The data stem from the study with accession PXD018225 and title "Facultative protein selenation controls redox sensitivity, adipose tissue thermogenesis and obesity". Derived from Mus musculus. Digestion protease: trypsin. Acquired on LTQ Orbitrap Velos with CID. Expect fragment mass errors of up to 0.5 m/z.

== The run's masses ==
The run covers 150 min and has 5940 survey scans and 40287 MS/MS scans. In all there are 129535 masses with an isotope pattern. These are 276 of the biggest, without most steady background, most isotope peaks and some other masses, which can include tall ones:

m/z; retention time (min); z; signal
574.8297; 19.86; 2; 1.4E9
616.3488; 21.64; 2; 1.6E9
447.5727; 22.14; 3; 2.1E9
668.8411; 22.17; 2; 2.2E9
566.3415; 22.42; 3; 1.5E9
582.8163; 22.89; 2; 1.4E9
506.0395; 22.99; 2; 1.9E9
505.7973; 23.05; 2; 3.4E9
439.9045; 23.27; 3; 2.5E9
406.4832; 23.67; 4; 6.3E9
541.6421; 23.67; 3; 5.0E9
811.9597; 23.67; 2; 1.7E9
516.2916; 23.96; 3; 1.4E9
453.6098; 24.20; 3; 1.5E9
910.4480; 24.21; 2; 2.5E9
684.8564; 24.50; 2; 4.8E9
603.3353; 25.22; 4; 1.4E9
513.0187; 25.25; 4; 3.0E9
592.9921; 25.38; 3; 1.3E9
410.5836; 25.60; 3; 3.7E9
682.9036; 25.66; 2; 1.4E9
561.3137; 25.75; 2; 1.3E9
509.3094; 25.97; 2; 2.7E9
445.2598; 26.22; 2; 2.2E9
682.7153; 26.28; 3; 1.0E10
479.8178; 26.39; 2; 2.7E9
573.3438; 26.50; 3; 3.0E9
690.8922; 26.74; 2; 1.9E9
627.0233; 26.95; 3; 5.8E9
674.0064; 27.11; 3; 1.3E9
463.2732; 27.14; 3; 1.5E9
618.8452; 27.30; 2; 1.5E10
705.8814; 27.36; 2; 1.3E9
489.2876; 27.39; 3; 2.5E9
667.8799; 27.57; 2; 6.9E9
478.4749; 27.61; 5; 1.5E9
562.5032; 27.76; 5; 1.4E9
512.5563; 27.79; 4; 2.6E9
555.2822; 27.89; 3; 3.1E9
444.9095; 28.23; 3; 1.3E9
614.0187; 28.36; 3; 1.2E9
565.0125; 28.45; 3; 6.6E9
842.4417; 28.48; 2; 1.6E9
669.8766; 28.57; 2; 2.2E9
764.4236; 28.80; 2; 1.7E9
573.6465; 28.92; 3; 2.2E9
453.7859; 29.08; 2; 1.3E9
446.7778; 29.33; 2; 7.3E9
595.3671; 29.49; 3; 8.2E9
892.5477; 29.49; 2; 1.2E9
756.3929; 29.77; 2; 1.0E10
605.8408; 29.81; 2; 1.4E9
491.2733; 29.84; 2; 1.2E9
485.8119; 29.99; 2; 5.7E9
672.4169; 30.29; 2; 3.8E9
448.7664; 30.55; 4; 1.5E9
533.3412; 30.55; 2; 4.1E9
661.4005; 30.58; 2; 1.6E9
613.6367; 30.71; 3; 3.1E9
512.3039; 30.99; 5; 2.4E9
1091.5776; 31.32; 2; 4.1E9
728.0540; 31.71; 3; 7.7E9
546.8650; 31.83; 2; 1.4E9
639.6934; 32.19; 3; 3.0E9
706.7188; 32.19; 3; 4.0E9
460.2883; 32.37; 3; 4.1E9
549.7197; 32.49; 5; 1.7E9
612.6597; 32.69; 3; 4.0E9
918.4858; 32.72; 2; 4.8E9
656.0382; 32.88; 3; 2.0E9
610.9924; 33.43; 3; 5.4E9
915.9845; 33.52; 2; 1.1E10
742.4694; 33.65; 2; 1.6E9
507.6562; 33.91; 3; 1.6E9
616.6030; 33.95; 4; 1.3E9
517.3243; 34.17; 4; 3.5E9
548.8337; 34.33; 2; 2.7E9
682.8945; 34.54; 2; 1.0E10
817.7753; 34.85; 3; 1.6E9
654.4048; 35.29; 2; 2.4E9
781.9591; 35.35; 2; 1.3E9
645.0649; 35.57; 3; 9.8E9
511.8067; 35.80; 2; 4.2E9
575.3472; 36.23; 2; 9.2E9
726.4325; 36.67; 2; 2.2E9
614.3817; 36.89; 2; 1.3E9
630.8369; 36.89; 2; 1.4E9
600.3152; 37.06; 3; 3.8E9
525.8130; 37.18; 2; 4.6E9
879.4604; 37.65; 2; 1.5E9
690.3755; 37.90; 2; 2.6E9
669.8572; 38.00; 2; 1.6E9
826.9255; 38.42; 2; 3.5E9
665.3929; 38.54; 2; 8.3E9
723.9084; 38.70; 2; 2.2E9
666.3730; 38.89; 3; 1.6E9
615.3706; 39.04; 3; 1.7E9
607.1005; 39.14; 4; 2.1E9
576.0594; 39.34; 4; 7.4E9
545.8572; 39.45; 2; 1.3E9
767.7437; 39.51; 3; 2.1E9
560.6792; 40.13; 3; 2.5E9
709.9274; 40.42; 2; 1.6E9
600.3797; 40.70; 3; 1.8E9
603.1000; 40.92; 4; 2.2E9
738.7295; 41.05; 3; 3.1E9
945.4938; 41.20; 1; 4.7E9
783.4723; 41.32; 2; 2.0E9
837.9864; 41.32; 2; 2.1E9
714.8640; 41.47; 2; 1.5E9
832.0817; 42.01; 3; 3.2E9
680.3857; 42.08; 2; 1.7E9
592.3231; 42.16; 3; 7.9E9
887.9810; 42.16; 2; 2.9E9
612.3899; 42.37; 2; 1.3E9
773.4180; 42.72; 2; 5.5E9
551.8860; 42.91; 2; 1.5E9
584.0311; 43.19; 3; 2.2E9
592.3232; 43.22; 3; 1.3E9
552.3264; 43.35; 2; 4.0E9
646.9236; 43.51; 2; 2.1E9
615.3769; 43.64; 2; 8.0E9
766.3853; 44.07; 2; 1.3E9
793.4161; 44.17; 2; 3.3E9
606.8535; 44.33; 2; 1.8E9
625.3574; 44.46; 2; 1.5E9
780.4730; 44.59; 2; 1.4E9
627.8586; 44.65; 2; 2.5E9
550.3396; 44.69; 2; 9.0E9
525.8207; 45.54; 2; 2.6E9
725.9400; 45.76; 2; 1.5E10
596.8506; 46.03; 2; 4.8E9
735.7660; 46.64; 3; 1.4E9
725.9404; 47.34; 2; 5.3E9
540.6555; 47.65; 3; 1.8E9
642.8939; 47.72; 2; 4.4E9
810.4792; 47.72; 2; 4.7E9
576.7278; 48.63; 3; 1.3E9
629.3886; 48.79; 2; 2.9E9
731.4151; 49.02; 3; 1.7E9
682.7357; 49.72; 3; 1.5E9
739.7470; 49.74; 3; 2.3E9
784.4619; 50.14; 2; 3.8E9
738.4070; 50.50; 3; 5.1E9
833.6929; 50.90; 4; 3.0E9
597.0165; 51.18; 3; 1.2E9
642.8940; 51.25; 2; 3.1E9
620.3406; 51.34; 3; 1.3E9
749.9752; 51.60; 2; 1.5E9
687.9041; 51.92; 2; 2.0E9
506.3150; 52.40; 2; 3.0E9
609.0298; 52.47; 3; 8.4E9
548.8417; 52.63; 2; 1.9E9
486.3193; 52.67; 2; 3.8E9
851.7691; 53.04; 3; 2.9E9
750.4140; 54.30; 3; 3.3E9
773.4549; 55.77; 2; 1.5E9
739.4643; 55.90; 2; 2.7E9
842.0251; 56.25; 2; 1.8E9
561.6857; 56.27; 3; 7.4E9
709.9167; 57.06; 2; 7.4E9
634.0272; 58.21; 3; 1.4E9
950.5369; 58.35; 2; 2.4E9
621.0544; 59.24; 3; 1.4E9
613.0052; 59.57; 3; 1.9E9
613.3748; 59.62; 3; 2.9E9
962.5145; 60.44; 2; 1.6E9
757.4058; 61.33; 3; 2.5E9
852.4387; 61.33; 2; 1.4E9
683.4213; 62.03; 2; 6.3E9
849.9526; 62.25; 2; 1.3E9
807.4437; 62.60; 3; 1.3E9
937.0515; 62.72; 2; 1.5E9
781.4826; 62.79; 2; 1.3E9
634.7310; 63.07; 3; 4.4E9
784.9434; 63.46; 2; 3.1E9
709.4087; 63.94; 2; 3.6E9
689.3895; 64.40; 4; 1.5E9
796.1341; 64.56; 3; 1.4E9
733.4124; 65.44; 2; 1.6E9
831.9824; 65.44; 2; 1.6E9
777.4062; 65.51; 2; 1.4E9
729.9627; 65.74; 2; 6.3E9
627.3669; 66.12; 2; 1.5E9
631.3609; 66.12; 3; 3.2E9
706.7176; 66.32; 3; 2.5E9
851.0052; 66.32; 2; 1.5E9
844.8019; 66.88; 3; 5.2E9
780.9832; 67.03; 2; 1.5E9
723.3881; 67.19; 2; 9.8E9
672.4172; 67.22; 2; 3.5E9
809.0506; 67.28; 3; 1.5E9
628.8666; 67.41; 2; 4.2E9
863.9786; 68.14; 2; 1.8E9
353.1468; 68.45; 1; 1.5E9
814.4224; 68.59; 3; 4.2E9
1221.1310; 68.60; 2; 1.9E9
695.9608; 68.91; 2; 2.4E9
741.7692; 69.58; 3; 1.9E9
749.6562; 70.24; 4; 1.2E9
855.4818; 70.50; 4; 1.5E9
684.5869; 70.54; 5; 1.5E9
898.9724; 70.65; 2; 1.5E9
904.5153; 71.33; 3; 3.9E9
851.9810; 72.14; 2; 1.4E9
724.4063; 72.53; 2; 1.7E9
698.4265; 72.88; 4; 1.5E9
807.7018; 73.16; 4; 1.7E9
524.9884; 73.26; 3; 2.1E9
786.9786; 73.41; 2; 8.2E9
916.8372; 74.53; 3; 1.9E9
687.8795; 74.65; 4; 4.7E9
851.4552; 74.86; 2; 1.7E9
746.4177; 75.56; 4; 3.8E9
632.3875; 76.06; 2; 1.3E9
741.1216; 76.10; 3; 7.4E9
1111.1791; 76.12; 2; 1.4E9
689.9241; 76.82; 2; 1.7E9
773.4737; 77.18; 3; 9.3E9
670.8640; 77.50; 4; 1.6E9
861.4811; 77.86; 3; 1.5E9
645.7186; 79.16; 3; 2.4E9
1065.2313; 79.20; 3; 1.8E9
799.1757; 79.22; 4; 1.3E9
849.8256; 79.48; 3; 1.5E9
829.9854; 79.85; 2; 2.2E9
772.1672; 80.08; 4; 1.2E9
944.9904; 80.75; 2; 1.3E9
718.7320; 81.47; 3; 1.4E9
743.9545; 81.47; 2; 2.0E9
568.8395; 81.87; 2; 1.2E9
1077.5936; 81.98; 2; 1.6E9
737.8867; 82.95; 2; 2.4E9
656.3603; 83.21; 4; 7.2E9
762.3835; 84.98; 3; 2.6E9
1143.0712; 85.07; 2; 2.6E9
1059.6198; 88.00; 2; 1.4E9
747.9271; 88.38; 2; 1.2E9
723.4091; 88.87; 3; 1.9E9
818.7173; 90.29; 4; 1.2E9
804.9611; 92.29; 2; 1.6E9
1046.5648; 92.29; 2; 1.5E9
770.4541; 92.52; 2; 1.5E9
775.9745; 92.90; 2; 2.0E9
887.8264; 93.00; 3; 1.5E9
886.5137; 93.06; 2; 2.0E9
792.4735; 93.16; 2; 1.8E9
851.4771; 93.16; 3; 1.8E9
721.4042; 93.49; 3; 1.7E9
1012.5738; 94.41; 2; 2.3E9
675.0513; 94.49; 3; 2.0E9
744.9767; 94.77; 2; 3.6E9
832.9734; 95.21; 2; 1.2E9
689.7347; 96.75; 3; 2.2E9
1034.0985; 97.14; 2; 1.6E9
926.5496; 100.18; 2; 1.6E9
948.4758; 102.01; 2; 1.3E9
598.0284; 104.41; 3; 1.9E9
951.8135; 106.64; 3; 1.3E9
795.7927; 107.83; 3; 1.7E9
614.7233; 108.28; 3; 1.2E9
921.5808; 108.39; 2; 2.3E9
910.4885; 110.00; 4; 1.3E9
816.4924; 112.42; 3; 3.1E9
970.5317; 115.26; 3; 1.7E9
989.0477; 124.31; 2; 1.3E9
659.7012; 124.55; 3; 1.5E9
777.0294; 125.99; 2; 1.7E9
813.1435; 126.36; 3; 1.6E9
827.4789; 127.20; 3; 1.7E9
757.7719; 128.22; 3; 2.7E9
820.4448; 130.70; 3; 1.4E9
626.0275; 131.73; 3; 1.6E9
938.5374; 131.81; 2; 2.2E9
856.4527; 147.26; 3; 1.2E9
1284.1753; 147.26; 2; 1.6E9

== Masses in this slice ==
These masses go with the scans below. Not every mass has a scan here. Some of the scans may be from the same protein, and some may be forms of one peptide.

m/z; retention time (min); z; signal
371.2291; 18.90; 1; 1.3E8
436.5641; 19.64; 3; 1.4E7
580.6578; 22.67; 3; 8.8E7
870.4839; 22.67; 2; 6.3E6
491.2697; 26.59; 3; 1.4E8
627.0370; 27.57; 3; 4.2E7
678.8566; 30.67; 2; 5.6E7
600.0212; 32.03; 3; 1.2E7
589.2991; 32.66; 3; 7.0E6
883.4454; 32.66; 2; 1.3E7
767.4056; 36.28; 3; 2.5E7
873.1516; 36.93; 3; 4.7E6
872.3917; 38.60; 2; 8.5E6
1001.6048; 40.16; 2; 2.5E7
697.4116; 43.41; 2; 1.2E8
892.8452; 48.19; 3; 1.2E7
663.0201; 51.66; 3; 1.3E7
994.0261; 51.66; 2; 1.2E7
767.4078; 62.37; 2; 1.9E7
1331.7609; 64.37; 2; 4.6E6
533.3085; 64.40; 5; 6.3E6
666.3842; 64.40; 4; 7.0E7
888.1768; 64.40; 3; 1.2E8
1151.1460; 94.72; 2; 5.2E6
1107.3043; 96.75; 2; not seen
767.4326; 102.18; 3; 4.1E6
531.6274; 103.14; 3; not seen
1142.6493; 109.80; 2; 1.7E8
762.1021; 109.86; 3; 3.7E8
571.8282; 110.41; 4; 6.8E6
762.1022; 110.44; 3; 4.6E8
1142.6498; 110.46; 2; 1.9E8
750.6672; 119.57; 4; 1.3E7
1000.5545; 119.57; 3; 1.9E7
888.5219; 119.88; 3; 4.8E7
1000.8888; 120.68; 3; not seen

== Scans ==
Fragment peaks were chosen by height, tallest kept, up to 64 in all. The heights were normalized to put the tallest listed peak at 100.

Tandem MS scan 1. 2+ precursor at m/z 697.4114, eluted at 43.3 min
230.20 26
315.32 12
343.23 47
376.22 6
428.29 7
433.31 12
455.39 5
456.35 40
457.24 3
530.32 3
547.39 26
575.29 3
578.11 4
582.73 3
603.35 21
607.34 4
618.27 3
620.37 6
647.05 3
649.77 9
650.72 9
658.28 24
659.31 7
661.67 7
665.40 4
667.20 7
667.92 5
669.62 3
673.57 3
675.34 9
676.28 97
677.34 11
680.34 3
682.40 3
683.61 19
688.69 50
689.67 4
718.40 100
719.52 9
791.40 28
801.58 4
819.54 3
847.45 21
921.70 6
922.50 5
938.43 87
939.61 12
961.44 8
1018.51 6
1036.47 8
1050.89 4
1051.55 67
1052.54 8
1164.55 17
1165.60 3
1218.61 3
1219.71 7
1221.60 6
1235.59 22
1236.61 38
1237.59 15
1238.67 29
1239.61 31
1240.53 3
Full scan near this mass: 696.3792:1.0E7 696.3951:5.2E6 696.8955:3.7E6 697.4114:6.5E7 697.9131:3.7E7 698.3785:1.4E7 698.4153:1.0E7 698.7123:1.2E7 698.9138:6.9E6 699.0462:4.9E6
Leading candidate: (+229.16)-LIFDENGK(+229.16)
Confidence in the match: secure, 99%
Ions assigned:
315.32 a1
343.23 b1
376.22 y1
428.29 a2
433.31 y2
456.35 b2
457.24 b2+i
530.32 y3-NH3
547.39 y3
575.29 a3
603.35 b3
658.28 y4-H2O
676.28 y4
677.34 y4+i
688.69 prec-H2O^2
718.40 b4
719.52 b4+i
791.40 y5
819.54 a5
847.45 b5
938.43 y6
939.61 y6+i
961.44 b6
1018.51 b7
1051.55 y7
1052.54 y7+i

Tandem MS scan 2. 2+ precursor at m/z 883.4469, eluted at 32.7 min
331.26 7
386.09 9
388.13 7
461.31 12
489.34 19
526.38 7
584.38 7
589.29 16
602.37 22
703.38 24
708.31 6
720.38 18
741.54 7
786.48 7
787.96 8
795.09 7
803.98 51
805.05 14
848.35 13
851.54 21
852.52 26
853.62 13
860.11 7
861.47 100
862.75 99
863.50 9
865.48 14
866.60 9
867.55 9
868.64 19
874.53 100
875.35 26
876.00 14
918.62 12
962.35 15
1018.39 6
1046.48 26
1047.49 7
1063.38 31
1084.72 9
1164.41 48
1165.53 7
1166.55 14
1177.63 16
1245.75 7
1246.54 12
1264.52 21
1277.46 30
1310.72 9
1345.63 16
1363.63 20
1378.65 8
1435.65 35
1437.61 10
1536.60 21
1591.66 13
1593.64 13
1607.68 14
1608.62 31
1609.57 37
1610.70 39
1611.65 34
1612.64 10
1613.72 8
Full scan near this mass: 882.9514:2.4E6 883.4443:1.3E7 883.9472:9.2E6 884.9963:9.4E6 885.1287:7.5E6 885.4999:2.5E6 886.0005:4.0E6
Leading candidate: (+229.16)-TGTLTTNQMSVC(+125.05)R
Confidence in the match: secure, 99%
Ions assigned:
331.26 b1
386.09 y2-NH3
388.13 b2
461.31 a3
489.34 b3
584.38 b4-H2O
589.29 y4
602.37 b4
703.38 b5
720.38 y5
786.48 b6-H2O
848.35 y6
874.53 prec-H2O^2
918.62 b7
962.35 y7
1018.39 a8
1046.48 b8
1047.49 b8+i
1063.38 y8
1164.41 y9
1165.53 y9+i
1177.63 b9
1246.54 b10-H2O
1264.52 b10
1277.46 y10
1345.63 b11-H2O
1363.63 b11
1378.65 y11
1435.65 y12
1591.66 b12

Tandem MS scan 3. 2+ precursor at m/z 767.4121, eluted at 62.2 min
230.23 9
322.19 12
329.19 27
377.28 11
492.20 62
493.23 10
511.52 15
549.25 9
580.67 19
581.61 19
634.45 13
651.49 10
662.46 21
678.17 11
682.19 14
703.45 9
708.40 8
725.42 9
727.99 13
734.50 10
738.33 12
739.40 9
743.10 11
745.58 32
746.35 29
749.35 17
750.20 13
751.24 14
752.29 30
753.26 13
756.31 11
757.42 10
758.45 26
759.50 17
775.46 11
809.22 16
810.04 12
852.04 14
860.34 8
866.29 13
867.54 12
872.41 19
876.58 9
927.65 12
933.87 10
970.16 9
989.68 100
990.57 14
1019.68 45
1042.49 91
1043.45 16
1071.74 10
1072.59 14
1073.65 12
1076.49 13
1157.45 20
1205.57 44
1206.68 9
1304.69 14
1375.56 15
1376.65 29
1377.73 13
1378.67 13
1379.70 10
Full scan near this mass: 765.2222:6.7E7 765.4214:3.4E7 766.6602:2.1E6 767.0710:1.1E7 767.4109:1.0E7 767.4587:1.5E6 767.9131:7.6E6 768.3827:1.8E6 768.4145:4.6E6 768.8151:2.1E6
Leading candidate: (+229.16)-FDGILTE(+14.02)GEGPR
Confidence in the match: probable, 85%
Ions assigned:
329.19 y3
377.28 b1
492.20 b2
493.23 b2+i
549.25 b3
662.46 b4
758.45 prec-H2O^2
775.46 b5
872.41 y8
876.58 b6
1019.68 b7
1042.49 y10
1043.45 y10+i
1076.49 b8
1157.45 y11
1205.57 b9
1206.68 b9+i

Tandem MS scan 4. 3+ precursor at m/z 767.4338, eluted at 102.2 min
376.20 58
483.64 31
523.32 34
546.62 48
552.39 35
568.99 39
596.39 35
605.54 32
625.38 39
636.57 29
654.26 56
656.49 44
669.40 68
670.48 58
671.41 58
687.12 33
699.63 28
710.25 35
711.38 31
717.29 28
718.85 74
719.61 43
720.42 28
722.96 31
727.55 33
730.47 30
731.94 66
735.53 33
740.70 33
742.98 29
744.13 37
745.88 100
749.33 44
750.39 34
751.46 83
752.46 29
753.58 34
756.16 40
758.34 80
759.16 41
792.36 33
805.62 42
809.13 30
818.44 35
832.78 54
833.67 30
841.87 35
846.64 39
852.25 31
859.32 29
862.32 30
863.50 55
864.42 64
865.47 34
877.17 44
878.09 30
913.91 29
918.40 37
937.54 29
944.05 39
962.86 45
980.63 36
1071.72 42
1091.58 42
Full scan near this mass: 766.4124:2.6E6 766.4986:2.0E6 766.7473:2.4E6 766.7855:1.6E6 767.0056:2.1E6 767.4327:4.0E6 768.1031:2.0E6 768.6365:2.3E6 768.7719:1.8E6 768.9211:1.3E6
Leading candidate: (+229.16)-IPTPLNTSGVQVIC(+125.05)M(+15.99)K(+229.16)
Confidence in the match: probable, 90%
Ions assigned:
376.20 y1
523.32 y2
605.54 b10^2
669.40 b11^2
718.85 b12^2 or y10^2
751.46 b5 or y3
864.42 y4
1091.58 y6

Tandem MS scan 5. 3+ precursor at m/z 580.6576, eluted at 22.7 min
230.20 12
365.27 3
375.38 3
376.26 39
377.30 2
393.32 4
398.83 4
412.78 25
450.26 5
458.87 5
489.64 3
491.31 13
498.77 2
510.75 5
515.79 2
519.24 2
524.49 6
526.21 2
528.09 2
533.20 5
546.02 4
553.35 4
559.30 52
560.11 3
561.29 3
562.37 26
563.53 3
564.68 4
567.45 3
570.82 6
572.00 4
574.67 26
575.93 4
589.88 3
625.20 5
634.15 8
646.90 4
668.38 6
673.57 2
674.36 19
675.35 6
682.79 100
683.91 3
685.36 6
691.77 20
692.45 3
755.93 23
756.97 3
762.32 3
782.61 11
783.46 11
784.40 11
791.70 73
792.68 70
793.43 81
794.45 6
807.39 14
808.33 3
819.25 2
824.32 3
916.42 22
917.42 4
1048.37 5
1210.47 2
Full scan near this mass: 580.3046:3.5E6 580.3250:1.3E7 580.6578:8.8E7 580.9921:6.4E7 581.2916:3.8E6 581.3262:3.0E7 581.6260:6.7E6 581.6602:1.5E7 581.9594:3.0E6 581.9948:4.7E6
Leading candidate: (+229.16)-YGMSRPGSIADK(+229.16)
Confidence in the match: secure, 99%
Ions assigned:
365.27 a1
376.26 y1
377.30 y1+i
393.32 b1
412.78 b5^2
450.26 b2
458.87 y7^2
491.31 y2
533.20 b8^2
553.35 a3
562.37 y3
563.53 y3+i
574.67 prec-H2O^3
589.88 b9^2
668.38 b4
682.79 b11^2
807.39 b5-NH3
808.33 b5-NH3+i
916.42 y7
917.42 y7+i

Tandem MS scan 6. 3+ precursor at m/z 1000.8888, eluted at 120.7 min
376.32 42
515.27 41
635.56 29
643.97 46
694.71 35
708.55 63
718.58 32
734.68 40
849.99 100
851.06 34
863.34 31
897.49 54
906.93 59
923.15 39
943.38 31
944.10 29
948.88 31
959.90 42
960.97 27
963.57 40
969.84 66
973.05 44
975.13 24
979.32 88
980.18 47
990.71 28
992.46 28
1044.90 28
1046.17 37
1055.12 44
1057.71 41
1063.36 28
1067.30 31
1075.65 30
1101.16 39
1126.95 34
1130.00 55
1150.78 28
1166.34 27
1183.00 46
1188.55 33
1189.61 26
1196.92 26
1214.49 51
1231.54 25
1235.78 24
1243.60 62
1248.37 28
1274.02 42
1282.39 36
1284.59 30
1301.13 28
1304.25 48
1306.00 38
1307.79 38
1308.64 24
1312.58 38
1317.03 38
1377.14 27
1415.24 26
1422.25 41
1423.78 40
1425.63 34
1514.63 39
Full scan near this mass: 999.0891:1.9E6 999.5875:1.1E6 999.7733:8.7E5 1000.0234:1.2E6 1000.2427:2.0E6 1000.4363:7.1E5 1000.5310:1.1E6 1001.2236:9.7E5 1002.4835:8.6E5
Leading candidate: (+229.16)-GLDWVK(+229.16)EEAPDILC(+125.05)LQETK(+229.16) at M+1
Confidence in the match: secure, 98%
Ions assigned:
376.32 y1
515.27 b3
643.97 b7^2
849.99 b11^2
906.93 b12^2
1075.65 y6
1188.55 y7
1189.61 y7+i
1243.60 y16^2
1301.13 y17^2
1312.58 b18^2

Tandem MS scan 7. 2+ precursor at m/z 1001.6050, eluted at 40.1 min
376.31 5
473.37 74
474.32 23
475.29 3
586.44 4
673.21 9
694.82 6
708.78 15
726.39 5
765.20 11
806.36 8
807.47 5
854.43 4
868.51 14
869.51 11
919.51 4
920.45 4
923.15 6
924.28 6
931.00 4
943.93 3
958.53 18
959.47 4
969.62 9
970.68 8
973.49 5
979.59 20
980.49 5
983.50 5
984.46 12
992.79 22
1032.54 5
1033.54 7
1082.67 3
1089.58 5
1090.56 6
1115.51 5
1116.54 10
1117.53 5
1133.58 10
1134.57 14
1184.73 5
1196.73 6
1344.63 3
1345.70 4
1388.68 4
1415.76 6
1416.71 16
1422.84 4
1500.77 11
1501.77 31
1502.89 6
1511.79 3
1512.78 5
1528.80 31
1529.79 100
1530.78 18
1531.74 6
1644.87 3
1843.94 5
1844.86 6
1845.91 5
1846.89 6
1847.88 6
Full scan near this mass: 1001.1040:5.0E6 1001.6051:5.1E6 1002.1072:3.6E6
Leading candidate: (+229.16)-QRYEILTPNAIPK(+229.16) at M+1
Confidence in the match: probable, 95%
Ions assigned:
376.31 y1
473.37 y2
474.32 y2+i
586.44 y3
765.20 b11^2
806.36 b4
807.47 b4+i
868.51 y6
919.51 b5
969.62 y7
1032.54 b6
1082.67 y8
1115.51 b7-H2O
1116.54 b7-NH3
1117.53 b7-NH3+i
1133.58 b7
1344.63 b9
1415.76 b10
1500.77 a11
1511.79 b11-NH3
1528.80 b11

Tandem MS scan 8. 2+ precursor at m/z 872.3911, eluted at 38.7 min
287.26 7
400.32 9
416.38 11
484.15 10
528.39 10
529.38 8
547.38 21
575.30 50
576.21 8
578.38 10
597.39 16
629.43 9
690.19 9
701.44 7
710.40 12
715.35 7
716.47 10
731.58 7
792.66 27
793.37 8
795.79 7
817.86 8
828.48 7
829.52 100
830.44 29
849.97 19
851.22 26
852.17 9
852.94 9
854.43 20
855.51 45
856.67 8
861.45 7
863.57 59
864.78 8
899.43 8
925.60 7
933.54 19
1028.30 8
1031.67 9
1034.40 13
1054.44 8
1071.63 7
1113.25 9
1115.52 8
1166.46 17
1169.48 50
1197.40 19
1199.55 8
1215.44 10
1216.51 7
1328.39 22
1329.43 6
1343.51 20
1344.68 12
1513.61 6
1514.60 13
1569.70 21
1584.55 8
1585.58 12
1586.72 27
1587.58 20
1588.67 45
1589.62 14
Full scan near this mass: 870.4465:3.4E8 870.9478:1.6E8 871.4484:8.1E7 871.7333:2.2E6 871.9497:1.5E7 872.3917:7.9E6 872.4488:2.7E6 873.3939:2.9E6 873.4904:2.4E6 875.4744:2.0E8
Leading candidate: (+229.16)-WMYTGGEDC(+125.05)TAR
Confidence in the match: secure, 99%
Ions assigned:
416.38 b1
547.38 b2
575.30 y4
576.21 y4+i
690.19 y5
710.40 b3
793.37 b4-H2O
863.57 prec-H2O^2
925.60 b6
933.54 y8
1034.40 y9
1054.44 b7
1169.48 b8
1197.40 y10
1328.39 y11
1329.43 y11+i
1569.70 b11

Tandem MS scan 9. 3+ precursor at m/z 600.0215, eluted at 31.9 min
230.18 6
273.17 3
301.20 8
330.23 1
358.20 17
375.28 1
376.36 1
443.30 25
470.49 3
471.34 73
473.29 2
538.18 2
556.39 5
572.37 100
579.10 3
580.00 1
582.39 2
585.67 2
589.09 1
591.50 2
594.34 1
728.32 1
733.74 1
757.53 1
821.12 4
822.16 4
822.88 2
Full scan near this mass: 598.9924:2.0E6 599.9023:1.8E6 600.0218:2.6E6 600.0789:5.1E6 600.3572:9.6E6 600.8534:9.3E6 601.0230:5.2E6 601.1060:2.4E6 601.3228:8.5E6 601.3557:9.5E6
Leading candidate: (+229.16)-GC(+125.05)GGVITLNRPK(+229.16)
Confidence in the match: probable, 90%
Ions assigned:
358.20 y1-H2O
470.49 y6-H2O^2
572.37 b3

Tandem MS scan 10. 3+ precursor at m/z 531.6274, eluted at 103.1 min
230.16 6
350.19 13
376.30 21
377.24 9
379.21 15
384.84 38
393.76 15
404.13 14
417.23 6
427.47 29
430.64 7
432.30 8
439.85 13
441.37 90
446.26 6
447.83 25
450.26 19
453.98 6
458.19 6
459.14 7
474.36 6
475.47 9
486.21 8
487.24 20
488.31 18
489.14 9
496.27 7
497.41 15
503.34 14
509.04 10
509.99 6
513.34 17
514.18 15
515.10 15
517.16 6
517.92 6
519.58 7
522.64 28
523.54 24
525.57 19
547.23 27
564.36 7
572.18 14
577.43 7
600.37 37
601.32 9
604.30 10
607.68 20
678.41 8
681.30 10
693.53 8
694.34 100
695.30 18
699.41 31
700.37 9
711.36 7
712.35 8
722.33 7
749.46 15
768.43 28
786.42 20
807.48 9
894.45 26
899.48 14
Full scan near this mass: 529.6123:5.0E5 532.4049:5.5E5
Leading candidate: (+229.16)-QEIVSLFN(-17.03)AFGR
Confidence in the match: favoured, 70%
Ions assigned:
379.21 y3
404.13 y7^2
432.30 y4-H2O
441.37 b6-H2O^2
447.83 y8^2
450.26 y4
487.24 b2
497.41 y9^2
547.23 y5
600.37 b3
601.32 b3+i
694.34 y6
695.30 y6+i
699.41 b4
700.37 b4+i
768.43 b5-H2O
786.42 b5
807.48 y7
894.45 y8
899.48 b6

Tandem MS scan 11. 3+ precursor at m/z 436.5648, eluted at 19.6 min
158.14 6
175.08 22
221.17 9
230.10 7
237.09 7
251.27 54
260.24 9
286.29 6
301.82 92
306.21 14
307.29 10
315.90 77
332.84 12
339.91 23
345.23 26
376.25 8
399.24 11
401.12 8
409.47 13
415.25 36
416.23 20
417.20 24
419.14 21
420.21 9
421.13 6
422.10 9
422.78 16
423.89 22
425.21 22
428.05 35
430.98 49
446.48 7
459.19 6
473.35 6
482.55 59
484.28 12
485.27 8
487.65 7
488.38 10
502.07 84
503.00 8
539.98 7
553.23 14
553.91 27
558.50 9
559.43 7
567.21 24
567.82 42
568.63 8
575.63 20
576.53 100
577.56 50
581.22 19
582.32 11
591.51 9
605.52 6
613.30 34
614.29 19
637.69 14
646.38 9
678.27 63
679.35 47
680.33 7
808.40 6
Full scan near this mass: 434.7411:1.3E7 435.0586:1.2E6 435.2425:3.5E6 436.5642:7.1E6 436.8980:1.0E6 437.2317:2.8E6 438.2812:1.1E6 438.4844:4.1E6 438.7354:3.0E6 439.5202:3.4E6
Leading candidate: (+229.16)-DREPFQMR
Confidence in the match: secure, 99%
Ions assigned:
158.14 y1-NH3
175.08 y1
251.27 b2^2
306.21 y2
315.90 b3^2
339.91 y5^2
345.23 b1
417.20 y3-NH3
482.55 y7^2
484.28 b2-NH3
502.07 b6^2
558.50 b7-H2O^2
567.21 b7^2
581.22 y4
613.30 b3-NH3
678.27 y5

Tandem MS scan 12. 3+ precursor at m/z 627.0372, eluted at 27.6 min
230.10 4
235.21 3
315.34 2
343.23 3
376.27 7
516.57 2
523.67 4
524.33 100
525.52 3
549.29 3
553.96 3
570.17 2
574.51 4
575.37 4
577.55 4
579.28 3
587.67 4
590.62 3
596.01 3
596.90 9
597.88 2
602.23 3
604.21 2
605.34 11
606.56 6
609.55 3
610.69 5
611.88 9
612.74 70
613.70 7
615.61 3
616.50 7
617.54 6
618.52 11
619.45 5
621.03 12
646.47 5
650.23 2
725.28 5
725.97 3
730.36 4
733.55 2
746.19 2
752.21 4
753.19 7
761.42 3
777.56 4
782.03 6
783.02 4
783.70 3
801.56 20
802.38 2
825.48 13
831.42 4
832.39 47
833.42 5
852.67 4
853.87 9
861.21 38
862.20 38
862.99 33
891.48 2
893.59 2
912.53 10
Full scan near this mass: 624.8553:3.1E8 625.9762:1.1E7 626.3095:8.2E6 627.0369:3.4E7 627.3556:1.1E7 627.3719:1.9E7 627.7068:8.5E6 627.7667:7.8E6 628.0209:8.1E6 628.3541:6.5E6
Leading candidate: (+229.16)-SLSEADWQK(+229.16)K(+229.16)
Confidence in the match: secure, 99%
Ions assigned:
376.27 y1
524.33 y4^2
621.03 prec-H2O^3
646.47 b4
733.55 y2
782.03 y9^2
832.39 b6
833.42 b6+i

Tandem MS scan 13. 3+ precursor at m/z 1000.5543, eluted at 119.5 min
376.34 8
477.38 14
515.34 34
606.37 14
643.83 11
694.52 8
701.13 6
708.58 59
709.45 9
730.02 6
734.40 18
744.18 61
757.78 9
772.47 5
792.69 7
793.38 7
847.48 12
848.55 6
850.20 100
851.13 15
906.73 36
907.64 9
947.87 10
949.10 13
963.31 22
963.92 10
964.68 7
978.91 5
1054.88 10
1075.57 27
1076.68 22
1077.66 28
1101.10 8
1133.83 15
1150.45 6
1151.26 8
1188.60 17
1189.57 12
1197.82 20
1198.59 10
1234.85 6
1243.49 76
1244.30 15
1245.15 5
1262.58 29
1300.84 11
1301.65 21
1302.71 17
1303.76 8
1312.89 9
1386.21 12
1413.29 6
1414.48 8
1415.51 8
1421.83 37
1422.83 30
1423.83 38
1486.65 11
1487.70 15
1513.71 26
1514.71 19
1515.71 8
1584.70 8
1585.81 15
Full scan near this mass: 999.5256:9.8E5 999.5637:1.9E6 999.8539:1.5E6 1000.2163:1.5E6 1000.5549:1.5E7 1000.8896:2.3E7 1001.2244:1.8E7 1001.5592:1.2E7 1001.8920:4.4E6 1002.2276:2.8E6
Leading candidate: (+229.16)-GLDWVK(+229.16)EEAPDILC(+125.05)LQETK(+229.16)
Confidence in the match: secure, 99%
Ions assigned:
376.34 y1
477.38 y2
515.34 b3
606.37 y3
643.83 b7^2
708.58 b8^2 or y9^2
734.40 y4
744.18 b9^2
757.78 y10^2
772.47 a5
793.38 y11^2
847.48 y5
850.20 b11^2
906.73 b12^2
963.31 b13^2
1075.57 y6
1076.68 y6+i
1101.10 y14^2
1133.83 b15^2
1150.45 y15^2
1188.60 y7
1189.57 y7+i
1197.82 b16^2
1243.49 y16^2
1262.58 b17^2
1300.84 y17^2
1301.65 y8
1302.71 y8+i
1312.89 b18^2
1486.65 b9
1513.71 y10
1514.71 y10+i
1584.70 y11

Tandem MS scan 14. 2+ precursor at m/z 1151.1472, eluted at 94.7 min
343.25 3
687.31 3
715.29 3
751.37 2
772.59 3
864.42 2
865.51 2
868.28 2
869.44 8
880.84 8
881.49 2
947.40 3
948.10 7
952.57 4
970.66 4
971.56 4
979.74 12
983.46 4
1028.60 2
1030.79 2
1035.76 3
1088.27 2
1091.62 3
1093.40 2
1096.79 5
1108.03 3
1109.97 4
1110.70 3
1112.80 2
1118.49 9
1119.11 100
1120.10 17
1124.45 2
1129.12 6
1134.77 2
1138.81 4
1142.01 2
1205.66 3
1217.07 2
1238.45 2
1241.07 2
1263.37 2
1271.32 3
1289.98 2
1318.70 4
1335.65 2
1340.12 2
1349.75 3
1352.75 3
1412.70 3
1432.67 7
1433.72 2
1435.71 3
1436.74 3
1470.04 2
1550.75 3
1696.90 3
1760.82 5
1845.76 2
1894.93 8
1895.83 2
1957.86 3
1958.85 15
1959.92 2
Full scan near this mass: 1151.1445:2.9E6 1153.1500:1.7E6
Leading candidate: (+229.16)-IPTPLNTSGVQVIC(+125.05)M(+15.99)K(+229.16) at M+1
Confidence in the match: uncertain, 55%
Ions assigned:
343.25 b1
864.42 y4
979.74 y15^2
1035.76 b8-H2O
1091.62 y6
1110.70 b9
1435.71 y10
1436.74 b12
1760.82 b14-NH3

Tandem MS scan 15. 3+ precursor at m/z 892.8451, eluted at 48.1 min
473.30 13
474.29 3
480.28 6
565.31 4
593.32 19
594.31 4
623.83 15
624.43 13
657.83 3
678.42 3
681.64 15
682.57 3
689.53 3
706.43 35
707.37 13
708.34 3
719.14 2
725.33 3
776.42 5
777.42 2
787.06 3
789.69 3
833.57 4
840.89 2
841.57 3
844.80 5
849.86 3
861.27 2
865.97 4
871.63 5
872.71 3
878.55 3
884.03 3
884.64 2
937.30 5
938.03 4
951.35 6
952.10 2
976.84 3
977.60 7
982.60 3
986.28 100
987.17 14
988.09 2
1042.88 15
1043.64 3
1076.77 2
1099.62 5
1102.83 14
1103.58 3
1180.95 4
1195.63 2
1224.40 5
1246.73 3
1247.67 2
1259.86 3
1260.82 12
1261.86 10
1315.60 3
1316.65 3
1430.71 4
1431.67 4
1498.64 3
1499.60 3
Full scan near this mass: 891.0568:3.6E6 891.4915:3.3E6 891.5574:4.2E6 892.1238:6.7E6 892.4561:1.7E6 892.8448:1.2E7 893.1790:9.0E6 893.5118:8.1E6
Leading candidate: (+229.16)-SYLLPPAQTDDK(+229.16)ISSEPK(+229.16)
Confidence in the match: secure, 99%
Ions assigned:
473.30 y2
474.29 y2+i
480.28 b2
565.31 a3
593.32 b3
594.31 b3+i
623.83 y7^2
678.42 a4
681.64 y8^2
706.43 b4
707.37 b4+i
776.42 y5
777.42 y5+i
986.28 y14^2
1042.88 y15^2
1099.62 b8
1102.83 b16^2
1246.73 y7
1247.67 y7+i
1315.60 b10
1316.65 b10+i
1430.71 b11
1431.67 b11+i

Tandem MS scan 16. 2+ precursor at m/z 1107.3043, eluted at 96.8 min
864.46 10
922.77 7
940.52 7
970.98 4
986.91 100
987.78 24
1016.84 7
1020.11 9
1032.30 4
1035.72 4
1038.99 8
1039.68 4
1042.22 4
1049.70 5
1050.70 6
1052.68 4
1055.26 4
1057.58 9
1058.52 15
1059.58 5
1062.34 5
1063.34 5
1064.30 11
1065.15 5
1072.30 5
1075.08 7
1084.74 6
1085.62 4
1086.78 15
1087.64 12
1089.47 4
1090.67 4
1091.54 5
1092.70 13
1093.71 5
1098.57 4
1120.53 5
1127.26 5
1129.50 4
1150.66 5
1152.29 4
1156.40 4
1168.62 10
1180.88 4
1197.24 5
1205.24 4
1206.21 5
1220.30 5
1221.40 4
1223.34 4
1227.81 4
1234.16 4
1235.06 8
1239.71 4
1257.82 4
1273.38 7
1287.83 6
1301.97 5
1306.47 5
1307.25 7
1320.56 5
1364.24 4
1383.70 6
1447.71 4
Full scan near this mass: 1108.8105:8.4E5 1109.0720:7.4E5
Leading candidate: none found

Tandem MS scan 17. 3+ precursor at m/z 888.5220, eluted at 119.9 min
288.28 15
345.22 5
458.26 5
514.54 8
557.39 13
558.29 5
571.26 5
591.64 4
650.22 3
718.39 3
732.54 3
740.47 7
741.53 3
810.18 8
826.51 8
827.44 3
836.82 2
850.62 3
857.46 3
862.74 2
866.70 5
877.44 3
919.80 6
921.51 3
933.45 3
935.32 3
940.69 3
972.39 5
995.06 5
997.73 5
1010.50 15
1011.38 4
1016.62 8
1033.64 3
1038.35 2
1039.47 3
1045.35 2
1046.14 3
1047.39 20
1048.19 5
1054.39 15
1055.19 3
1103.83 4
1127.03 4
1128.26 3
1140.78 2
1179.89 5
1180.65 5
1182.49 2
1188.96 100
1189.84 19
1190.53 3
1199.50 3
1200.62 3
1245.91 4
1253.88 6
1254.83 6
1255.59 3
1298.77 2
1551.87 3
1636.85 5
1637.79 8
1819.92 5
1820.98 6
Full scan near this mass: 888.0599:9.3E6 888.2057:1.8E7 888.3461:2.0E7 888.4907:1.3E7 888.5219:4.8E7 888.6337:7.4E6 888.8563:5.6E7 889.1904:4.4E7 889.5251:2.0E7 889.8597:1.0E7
Leading candidate: (+229.16)-DIVPGDIVE(+14.02)IAVGDK(+229.16)VPADIR
Confidence in the match: probable, 90%
Ions assigned:
288.28 y2
345.22 b1
458.26 b2
514.54 y7^2
557.39 b3
558.29 b3+i
571.26 y5
650.22 y10^2
810.18 b14-H2O^2
826.51 b6
827.44 b6+i
919.80 y15^2
921.51 b7-H2O
997.73 b15^2
1010.50 a8 or y7-NH3
1047.39 b16^2
1054.39 y18^2
1103.83 y19^2
1188.96 b19^2
1298.77 y10
1636.85 b14

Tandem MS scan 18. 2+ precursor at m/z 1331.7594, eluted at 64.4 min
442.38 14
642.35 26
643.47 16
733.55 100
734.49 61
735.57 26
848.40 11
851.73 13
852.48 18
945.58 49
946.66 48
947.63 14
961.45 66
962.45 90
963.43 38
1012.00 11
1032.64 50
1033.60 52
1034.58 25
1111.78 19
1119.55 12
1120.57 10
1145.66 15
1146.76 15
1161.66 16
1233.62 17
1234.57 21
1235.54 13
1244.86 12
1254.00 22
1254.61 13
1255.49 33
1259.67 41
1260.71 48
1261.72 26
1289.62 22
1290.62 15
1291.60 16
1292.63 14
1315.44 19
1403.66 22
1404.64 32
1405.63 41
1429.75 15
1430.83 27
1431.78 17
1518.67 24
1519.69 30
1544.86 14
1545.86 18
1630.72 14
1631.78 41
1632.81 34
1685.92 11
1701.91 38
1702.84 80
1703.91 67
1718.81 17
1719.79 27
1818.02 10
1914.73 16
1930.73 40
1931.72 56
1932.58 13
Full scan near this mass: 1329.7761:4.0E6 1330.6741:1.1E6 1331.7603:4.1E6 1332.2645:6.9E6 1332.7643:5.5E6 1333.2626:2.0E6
Leading candidate: (+229.16)-LVAEGFDSANGINISPDK(+229.16)K(+229.16)
Confidence in the match: secure, 99%
Ions assigned:
442.38 b2
642.35 b4
733.55 y2
734.49 y2+i
848.40 y3
851.73 y12^2
945.58 y4
961.45 b7
1032.64 y5
1119.55 b9
1120.57 b9+i
1145.66 y6
1233.62 b10
1259.67 y7
1290.62 b11
1403.66 b12
1429.75 y9
1630.72 b14
1701.91 y12

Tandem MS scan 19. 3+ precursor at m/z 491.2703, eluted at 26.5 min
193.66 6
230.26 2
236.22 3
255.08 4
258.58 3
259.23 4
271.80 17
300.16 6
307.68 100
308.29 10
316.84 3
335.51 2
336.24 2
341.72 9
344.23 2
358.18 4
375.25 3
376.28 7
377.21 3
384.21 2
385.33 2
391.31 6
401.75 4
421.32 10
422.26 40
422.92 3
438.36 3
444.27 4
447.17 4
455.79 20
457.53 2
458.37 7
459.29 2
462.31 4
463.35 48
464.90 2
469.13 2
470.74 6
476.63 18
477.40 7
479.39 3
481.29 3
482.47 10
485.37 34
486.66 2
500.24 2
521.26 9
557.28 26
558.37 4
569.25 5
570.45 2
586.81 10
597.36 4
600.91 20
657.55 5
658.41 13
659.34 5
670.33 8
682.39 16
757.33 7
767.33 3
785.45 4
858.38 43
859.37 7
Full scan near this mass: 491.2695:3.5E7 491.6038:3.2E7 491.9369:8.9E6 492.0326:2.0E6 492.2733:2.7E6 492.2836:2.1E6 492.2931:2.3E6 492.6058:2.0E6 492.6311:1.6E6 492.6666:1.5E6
Leading candidate: (+229.16)-RLDTSLGC(+125.05)PR
Confidence in the match: secure, 99%
Ions assigned:
255.08 y2-NH3
307.68 b3^2
401.75 b5^2
458.37 b6^2
481.29 b2-H2O
485.37 prec-H2O^3
500.24 y3
557.28 y4
558.37 y4+i
597.36 b3-NH3
600.91 b8^2
670.33 y5
757.33 y6
858.38 y7
859.37 y7+i

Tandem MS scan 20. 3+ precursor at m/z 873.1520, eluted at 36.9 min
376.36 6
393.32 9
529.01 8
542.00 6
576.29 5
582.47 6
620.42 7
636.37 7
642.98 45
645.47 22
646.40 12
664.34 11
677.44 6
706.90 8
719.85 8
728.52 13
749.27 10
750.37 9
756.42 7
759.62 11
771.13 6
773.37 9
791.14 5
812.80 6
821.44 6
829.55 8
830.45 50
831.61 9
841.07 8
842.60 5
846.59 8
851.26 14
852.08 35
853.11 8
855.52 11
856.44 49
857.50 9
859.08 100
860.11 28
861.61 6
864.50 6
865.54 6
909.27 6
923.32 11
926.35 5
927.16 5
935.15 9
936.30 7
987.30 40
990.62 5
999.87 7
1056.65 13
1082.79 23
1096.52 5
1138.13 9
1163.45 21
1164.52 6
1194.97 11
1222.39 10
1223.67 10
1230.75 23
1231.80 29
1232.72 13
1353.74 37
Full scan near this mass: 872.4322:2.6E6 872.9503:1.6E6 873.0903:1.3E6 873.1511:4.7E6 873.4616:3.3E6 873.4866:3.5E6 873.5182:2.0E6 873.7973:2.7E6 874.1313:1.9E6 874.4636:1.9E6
Leading candidate: (+229.16)-NYLEQPGK(+229.16)EC(+125.05)VQPATK(+229.16)
Confidence in the match: probable, 90%
Ions assigned:
376.36 y1
620.42 b3
645.47 y4
646.40 y4+i
749.27 b4
756.42 y5-NH3
759.62 b9^2
773.37 y5
855.52 y6-NH3
864.50 b10-H2O^2
923.32 b11^2
935.15 y12^2
987.30 b12^2
990.62 y13-H2O^2
999.87 y13^2

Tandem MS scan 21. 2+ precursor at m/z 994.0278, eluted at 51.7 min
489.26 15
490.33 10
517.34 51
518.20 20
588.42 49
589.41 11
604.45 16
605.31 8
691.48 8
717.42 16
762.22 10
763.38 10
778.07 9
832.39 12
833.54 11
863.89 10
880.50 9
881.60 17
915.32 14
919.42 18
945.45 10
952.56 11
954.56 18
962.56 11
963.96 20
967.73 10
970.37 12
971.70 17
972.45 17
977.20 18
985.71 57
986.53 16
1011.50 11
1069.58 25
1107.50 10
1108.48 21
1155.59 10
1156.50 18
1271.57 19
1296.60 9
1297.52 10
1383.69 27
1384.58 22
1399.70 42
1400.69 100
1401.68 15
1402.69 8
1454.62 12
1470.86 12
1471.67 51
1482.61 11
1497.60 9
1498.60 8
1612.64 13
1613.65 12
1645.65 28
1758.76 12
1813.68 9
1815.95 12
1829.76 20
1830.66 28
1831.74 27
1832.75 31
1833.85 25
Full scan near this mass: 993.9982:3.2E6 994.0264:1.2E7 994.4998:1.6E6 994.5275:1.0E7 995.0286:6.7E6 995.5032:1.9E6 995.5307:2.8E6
Leading candidate: (+229.16)-GTEAPFSGMYLNNK(+229.16)
Confidence in the match: secure, 99%
Ions assigned:
489.26 a3
490.33 y2
517.34 b3
518.20 b3+i
588.42 b4
589.41 b4+i
604.45 y3
717.42 y4
832.39 b6
880.50 y5
919.42 b7
1011.50 y6
1107.50 b9
1155.59 y8
1383.69 b11
1384.58 b11+i
1399.70 y10
1470.86 y11
1497.60 b12
1498.60 b12+i

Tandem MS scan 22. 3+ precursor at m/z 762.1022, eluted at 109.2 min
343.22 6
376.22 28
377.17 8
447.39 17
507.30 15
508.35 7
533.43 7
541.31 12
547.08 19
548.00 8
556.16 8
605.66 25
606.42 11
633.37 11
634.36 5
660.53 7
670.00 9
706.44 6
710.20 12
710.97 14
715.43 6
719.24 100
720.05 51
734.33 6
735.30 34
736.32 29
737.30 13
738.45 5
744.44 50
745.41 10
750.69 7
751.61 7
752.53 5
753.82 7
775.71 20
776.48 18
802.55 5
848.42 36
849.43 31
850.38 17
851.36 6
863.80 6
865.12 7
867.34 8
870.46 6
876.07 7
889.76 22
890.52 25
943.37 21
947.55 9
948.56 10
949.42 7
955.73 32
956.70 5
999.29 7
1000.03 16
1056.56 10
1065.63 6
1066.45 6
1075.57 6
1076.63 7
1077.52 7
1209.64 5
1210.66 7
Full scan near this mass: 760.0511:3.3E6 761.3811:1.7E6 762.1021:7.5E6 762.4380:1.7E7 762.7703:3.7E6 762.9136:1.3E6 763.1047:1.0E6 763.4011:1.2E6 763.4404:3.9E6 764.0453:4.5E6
Against scan 4, the neutral mass is about 15.99 Da lighter. Shared peaks include that scan's b10^2 and y1. Moved by the same mass: that scan's y2 to 507.30, y4 to 848.42, y6 to 1075.57.
Leading candidate: (+229.16)-IPTPLNTSGVQVIC(+125.05)MK(+229.16)
Confidence in the match: secure, 99%
Ions assigned:
343.22 b1
376.22 y1
377.17 y1+i
507.30 y2
541.31 b3
605.66 b10^2
710.20 y10^2 or b12-H2O^2
719.24 b12^2
735.30 y3
775.71 b13^2
848.42 y4
889.76 b14^2
947.55 y5
948.56 b7-H2O
1075.57 y6
1209.64 b10

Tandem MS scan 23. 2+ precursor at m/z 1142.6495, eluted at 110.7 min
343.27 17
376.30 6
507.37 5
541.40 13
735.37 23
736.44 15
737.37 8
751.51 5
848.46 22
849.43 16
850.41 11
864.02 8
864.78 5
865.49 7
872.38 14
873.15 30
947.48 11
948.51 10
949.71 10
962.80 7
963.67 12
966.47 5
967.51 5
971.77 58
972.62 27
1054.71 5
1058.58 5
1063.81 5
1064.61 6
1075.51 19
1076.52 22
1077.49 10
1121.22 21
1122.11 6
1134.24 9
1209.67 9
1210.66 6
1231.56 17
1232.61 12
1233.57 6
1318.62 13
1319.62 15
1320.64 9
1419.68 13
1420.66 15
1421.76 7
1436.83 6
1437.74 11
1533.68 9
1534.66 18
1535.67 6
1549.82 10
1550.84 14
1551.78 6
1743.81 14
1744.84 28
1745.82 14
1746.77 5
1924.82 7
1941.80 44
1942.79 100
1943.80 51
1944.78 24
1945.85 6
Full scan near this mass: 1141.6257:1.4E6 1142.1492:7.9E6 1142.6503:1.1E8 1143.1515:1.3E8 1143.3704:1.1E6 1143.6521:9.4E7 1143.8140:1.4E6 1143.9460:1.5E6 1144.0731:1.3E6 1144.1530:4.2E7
Same neutral mass as scan 22, at another charge, but 2 min later. Shared peaks include that scan's b1, b3, b10, y1, y2, y3, y5 and y6.
Leading candidate: (+229.16)-IPTPLNTSGVQVIC(+125.05)MK(+229.16)
Confidence in the match: secure, 99%
Ions assigned:
343.27 b1
376.30 y1
507.37 y2
541.40 b3
735.37 y3
751.51 b5
848.46 y4 or b6-NH3
865.49 b6
872.38 y13^2
947.48 y5
966.47 b7
971.77 y15^2
1058.58 y6-NH3
1075.51 y6
1209.67 b10
1210.66 b10+i
1231.56 y8
1232.61 y8+i
1318.62 y9
1319.62 b11-H2O
1419.68 y10
1436.83 b12
1533.68 y11
1549.82 b13
1743.81 y13
1924.82 y15-NH3
1941.80 y15

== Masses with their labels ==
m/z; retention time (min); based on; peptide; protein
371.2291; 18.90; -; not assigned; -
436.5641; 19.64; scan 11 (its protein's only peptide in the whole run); (+229.16)-DREPFQMR; Elovl4 (rests on one peptide)
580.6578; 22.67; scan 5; (+229.16)-YGMSRPGSIADK(+229.16); Mrpl24
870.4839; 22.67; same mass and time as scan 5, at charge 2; (+229.16)-YGMSRPGSIADK(+229.16); Mrpl24
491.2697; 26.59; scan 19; (+229.16)-RLDTSLGC(+125.05)PR; Msrb2
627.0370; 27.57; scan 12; (+229.16)-SLSEADWQK(+229.16)K(+229.16); Msrb2
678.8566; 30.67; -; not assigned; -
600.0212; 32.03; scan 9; (+229.16)-GC(+125.05)GGVITLNRPK(+229.16); Hibch
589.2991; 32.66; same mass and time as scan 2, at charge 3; (+229.16)-TGTLTTNQMSVC(+125.05)R; Atp2a2 (or a close relative)
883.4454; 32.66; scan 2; (+229.16)-TGTLTTNQMSVC(+125.05)R; Atp2a2 (or a close relative)
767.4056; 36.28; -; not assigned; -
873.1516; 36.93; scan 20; (+229.16)-NYLEQPGK(+229.16)EC(+125.05)VQPATK(+229.16); Atp2a2
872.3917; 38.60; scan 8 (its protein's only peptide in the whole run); (+229.16)-WMYTGGEDC(+125.05)TAR; Mlst8 (rests on one peptide)
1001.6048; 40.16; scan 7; (+229.16)-QRYEILTPNAIPK(+229.16) at M+1; Myh10 (or a close relative)
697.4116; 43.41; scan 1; (+229.16)-LIFDENGK(+229.16); Mtif2
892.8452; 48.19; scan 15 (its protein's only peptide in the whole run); (+229.16)-SYLLPPAQTDDK(+229.16)ISSEPK(+229.16); Mtmr10 (rests on one peptide)
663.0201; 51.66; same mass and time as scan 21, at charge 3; (+229.16)-GTEAPFSGMYLNNK(+229.16); Msrb2
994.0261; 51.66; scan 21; (+229.16)-GTEAPFSGMYLNNK(+229.16); Msrb2
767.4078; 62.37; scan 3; (+229.16)-FDGILTE(+14.02)GEGPR; Ero1a
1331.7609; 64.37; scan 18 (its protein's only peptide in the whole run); (+229.16)-LVAEGFDSANGINISPDK(+229.16)K(+229.16); Pon2 (rests on one peptide)
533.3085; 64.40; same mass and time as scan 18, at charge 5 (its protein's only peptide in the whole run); (+229.16)-LVAEGFDSANGINISPDK(+229.16)K(+229.16); Pon2 (rests on one peptide)
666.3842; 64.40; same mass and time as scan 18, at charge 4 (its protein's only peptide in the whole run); (+229.16)-LVAEGFDSANGINISPDK(+229.16)K(+229.16); Pon2 (rests on one peptide)
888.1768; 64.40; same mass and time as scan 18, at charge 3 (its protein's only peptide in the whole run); (+229.16)-LVAEGFDSANGINISPDK(+229.16)K(+229.16); Pon2 (rests on one peptide)
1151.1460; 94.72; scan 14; (+229.16)-IPTPLNTSGVQVIC(+125.05)M(+15.99)K(+229.16) at M+1 (uncertain); Ap2m1, if the peptide is right
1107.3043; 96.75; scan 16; not assigned; -
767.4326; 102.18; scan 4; (+229.16)-IPTPLNTSGVQVIC(+125.05)M(+15.99)K(+229.16); Ap2m1
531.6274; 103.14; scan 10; (+229.16)-QEIVSLFN(-17.03)AFGR (uncertain); Ero1a, if the peptide is right
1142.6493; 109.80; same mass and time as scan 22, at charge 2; (+229.16)-IPTPLNTSGVQVIC(+125.05)MK(+229.16); Ap2m1
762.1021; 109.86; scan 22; (+229.16)-IPTPLNTSGVQVIC(+125.05)MK(+229.16); Ap2m1
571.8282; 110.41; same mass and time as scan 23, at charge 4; (+229.16)-IPTPLNTSGVQVIC(+125.05)MK(+229.16); Ap2m1
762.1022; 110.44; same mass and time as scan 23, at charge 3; (+229.16)-IPTPLNTSGVQVIC(+125.05)MK(+229.16); Ap2m1
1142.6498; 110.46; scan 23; (+229.16)-IPTPLNTSGVQVIC(+125.05)MK(+229.16); Ap2m1
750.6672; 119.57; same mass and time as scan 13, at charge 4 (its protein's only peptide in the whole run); (+229.16)-GLDWVK(+229.16)EEAPDILC(+125.05)LQETK(+229.16); Apex1 (rests on one peptide)
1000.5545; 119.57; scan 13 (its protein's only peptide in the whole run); (+229.16)-GLDWVK(+229.16)EEAPDILC(+125.05)LQETK(+229.16); Apex1 (rests on one peptide)
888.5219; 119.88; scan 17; (+229.16)-DIVPGDIVE(+14.02)IAVGDK(+229.16)VPADIR; Atp2a2
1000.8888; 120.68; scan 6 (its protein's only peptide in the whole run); (+229.16)-GLDWVK(+229.16)EEAPDILC(+125.05)LQETK(+229.16) at M+1; Apex1 (rests on one peptide)

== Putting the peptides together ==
- Scans 2, 17 and 20: 3 peptides of Sarcoplasmic/endoplasmic reticulum calcium ATPase 2 (Atp2a2, O55143). These scans cover residues 144-164, 353-365 and 989-1004 of its 1044 residues. 1 of the peptides could also come from a close relative.
- Scans 12, 19 and 21: 3 peptides of Methionine-R-sulfoxide reductase B2, mitochondrial (Msrb2, Q78J03). These scans cover residues 41-50, 63-76 and 125-134 of its 175 residues.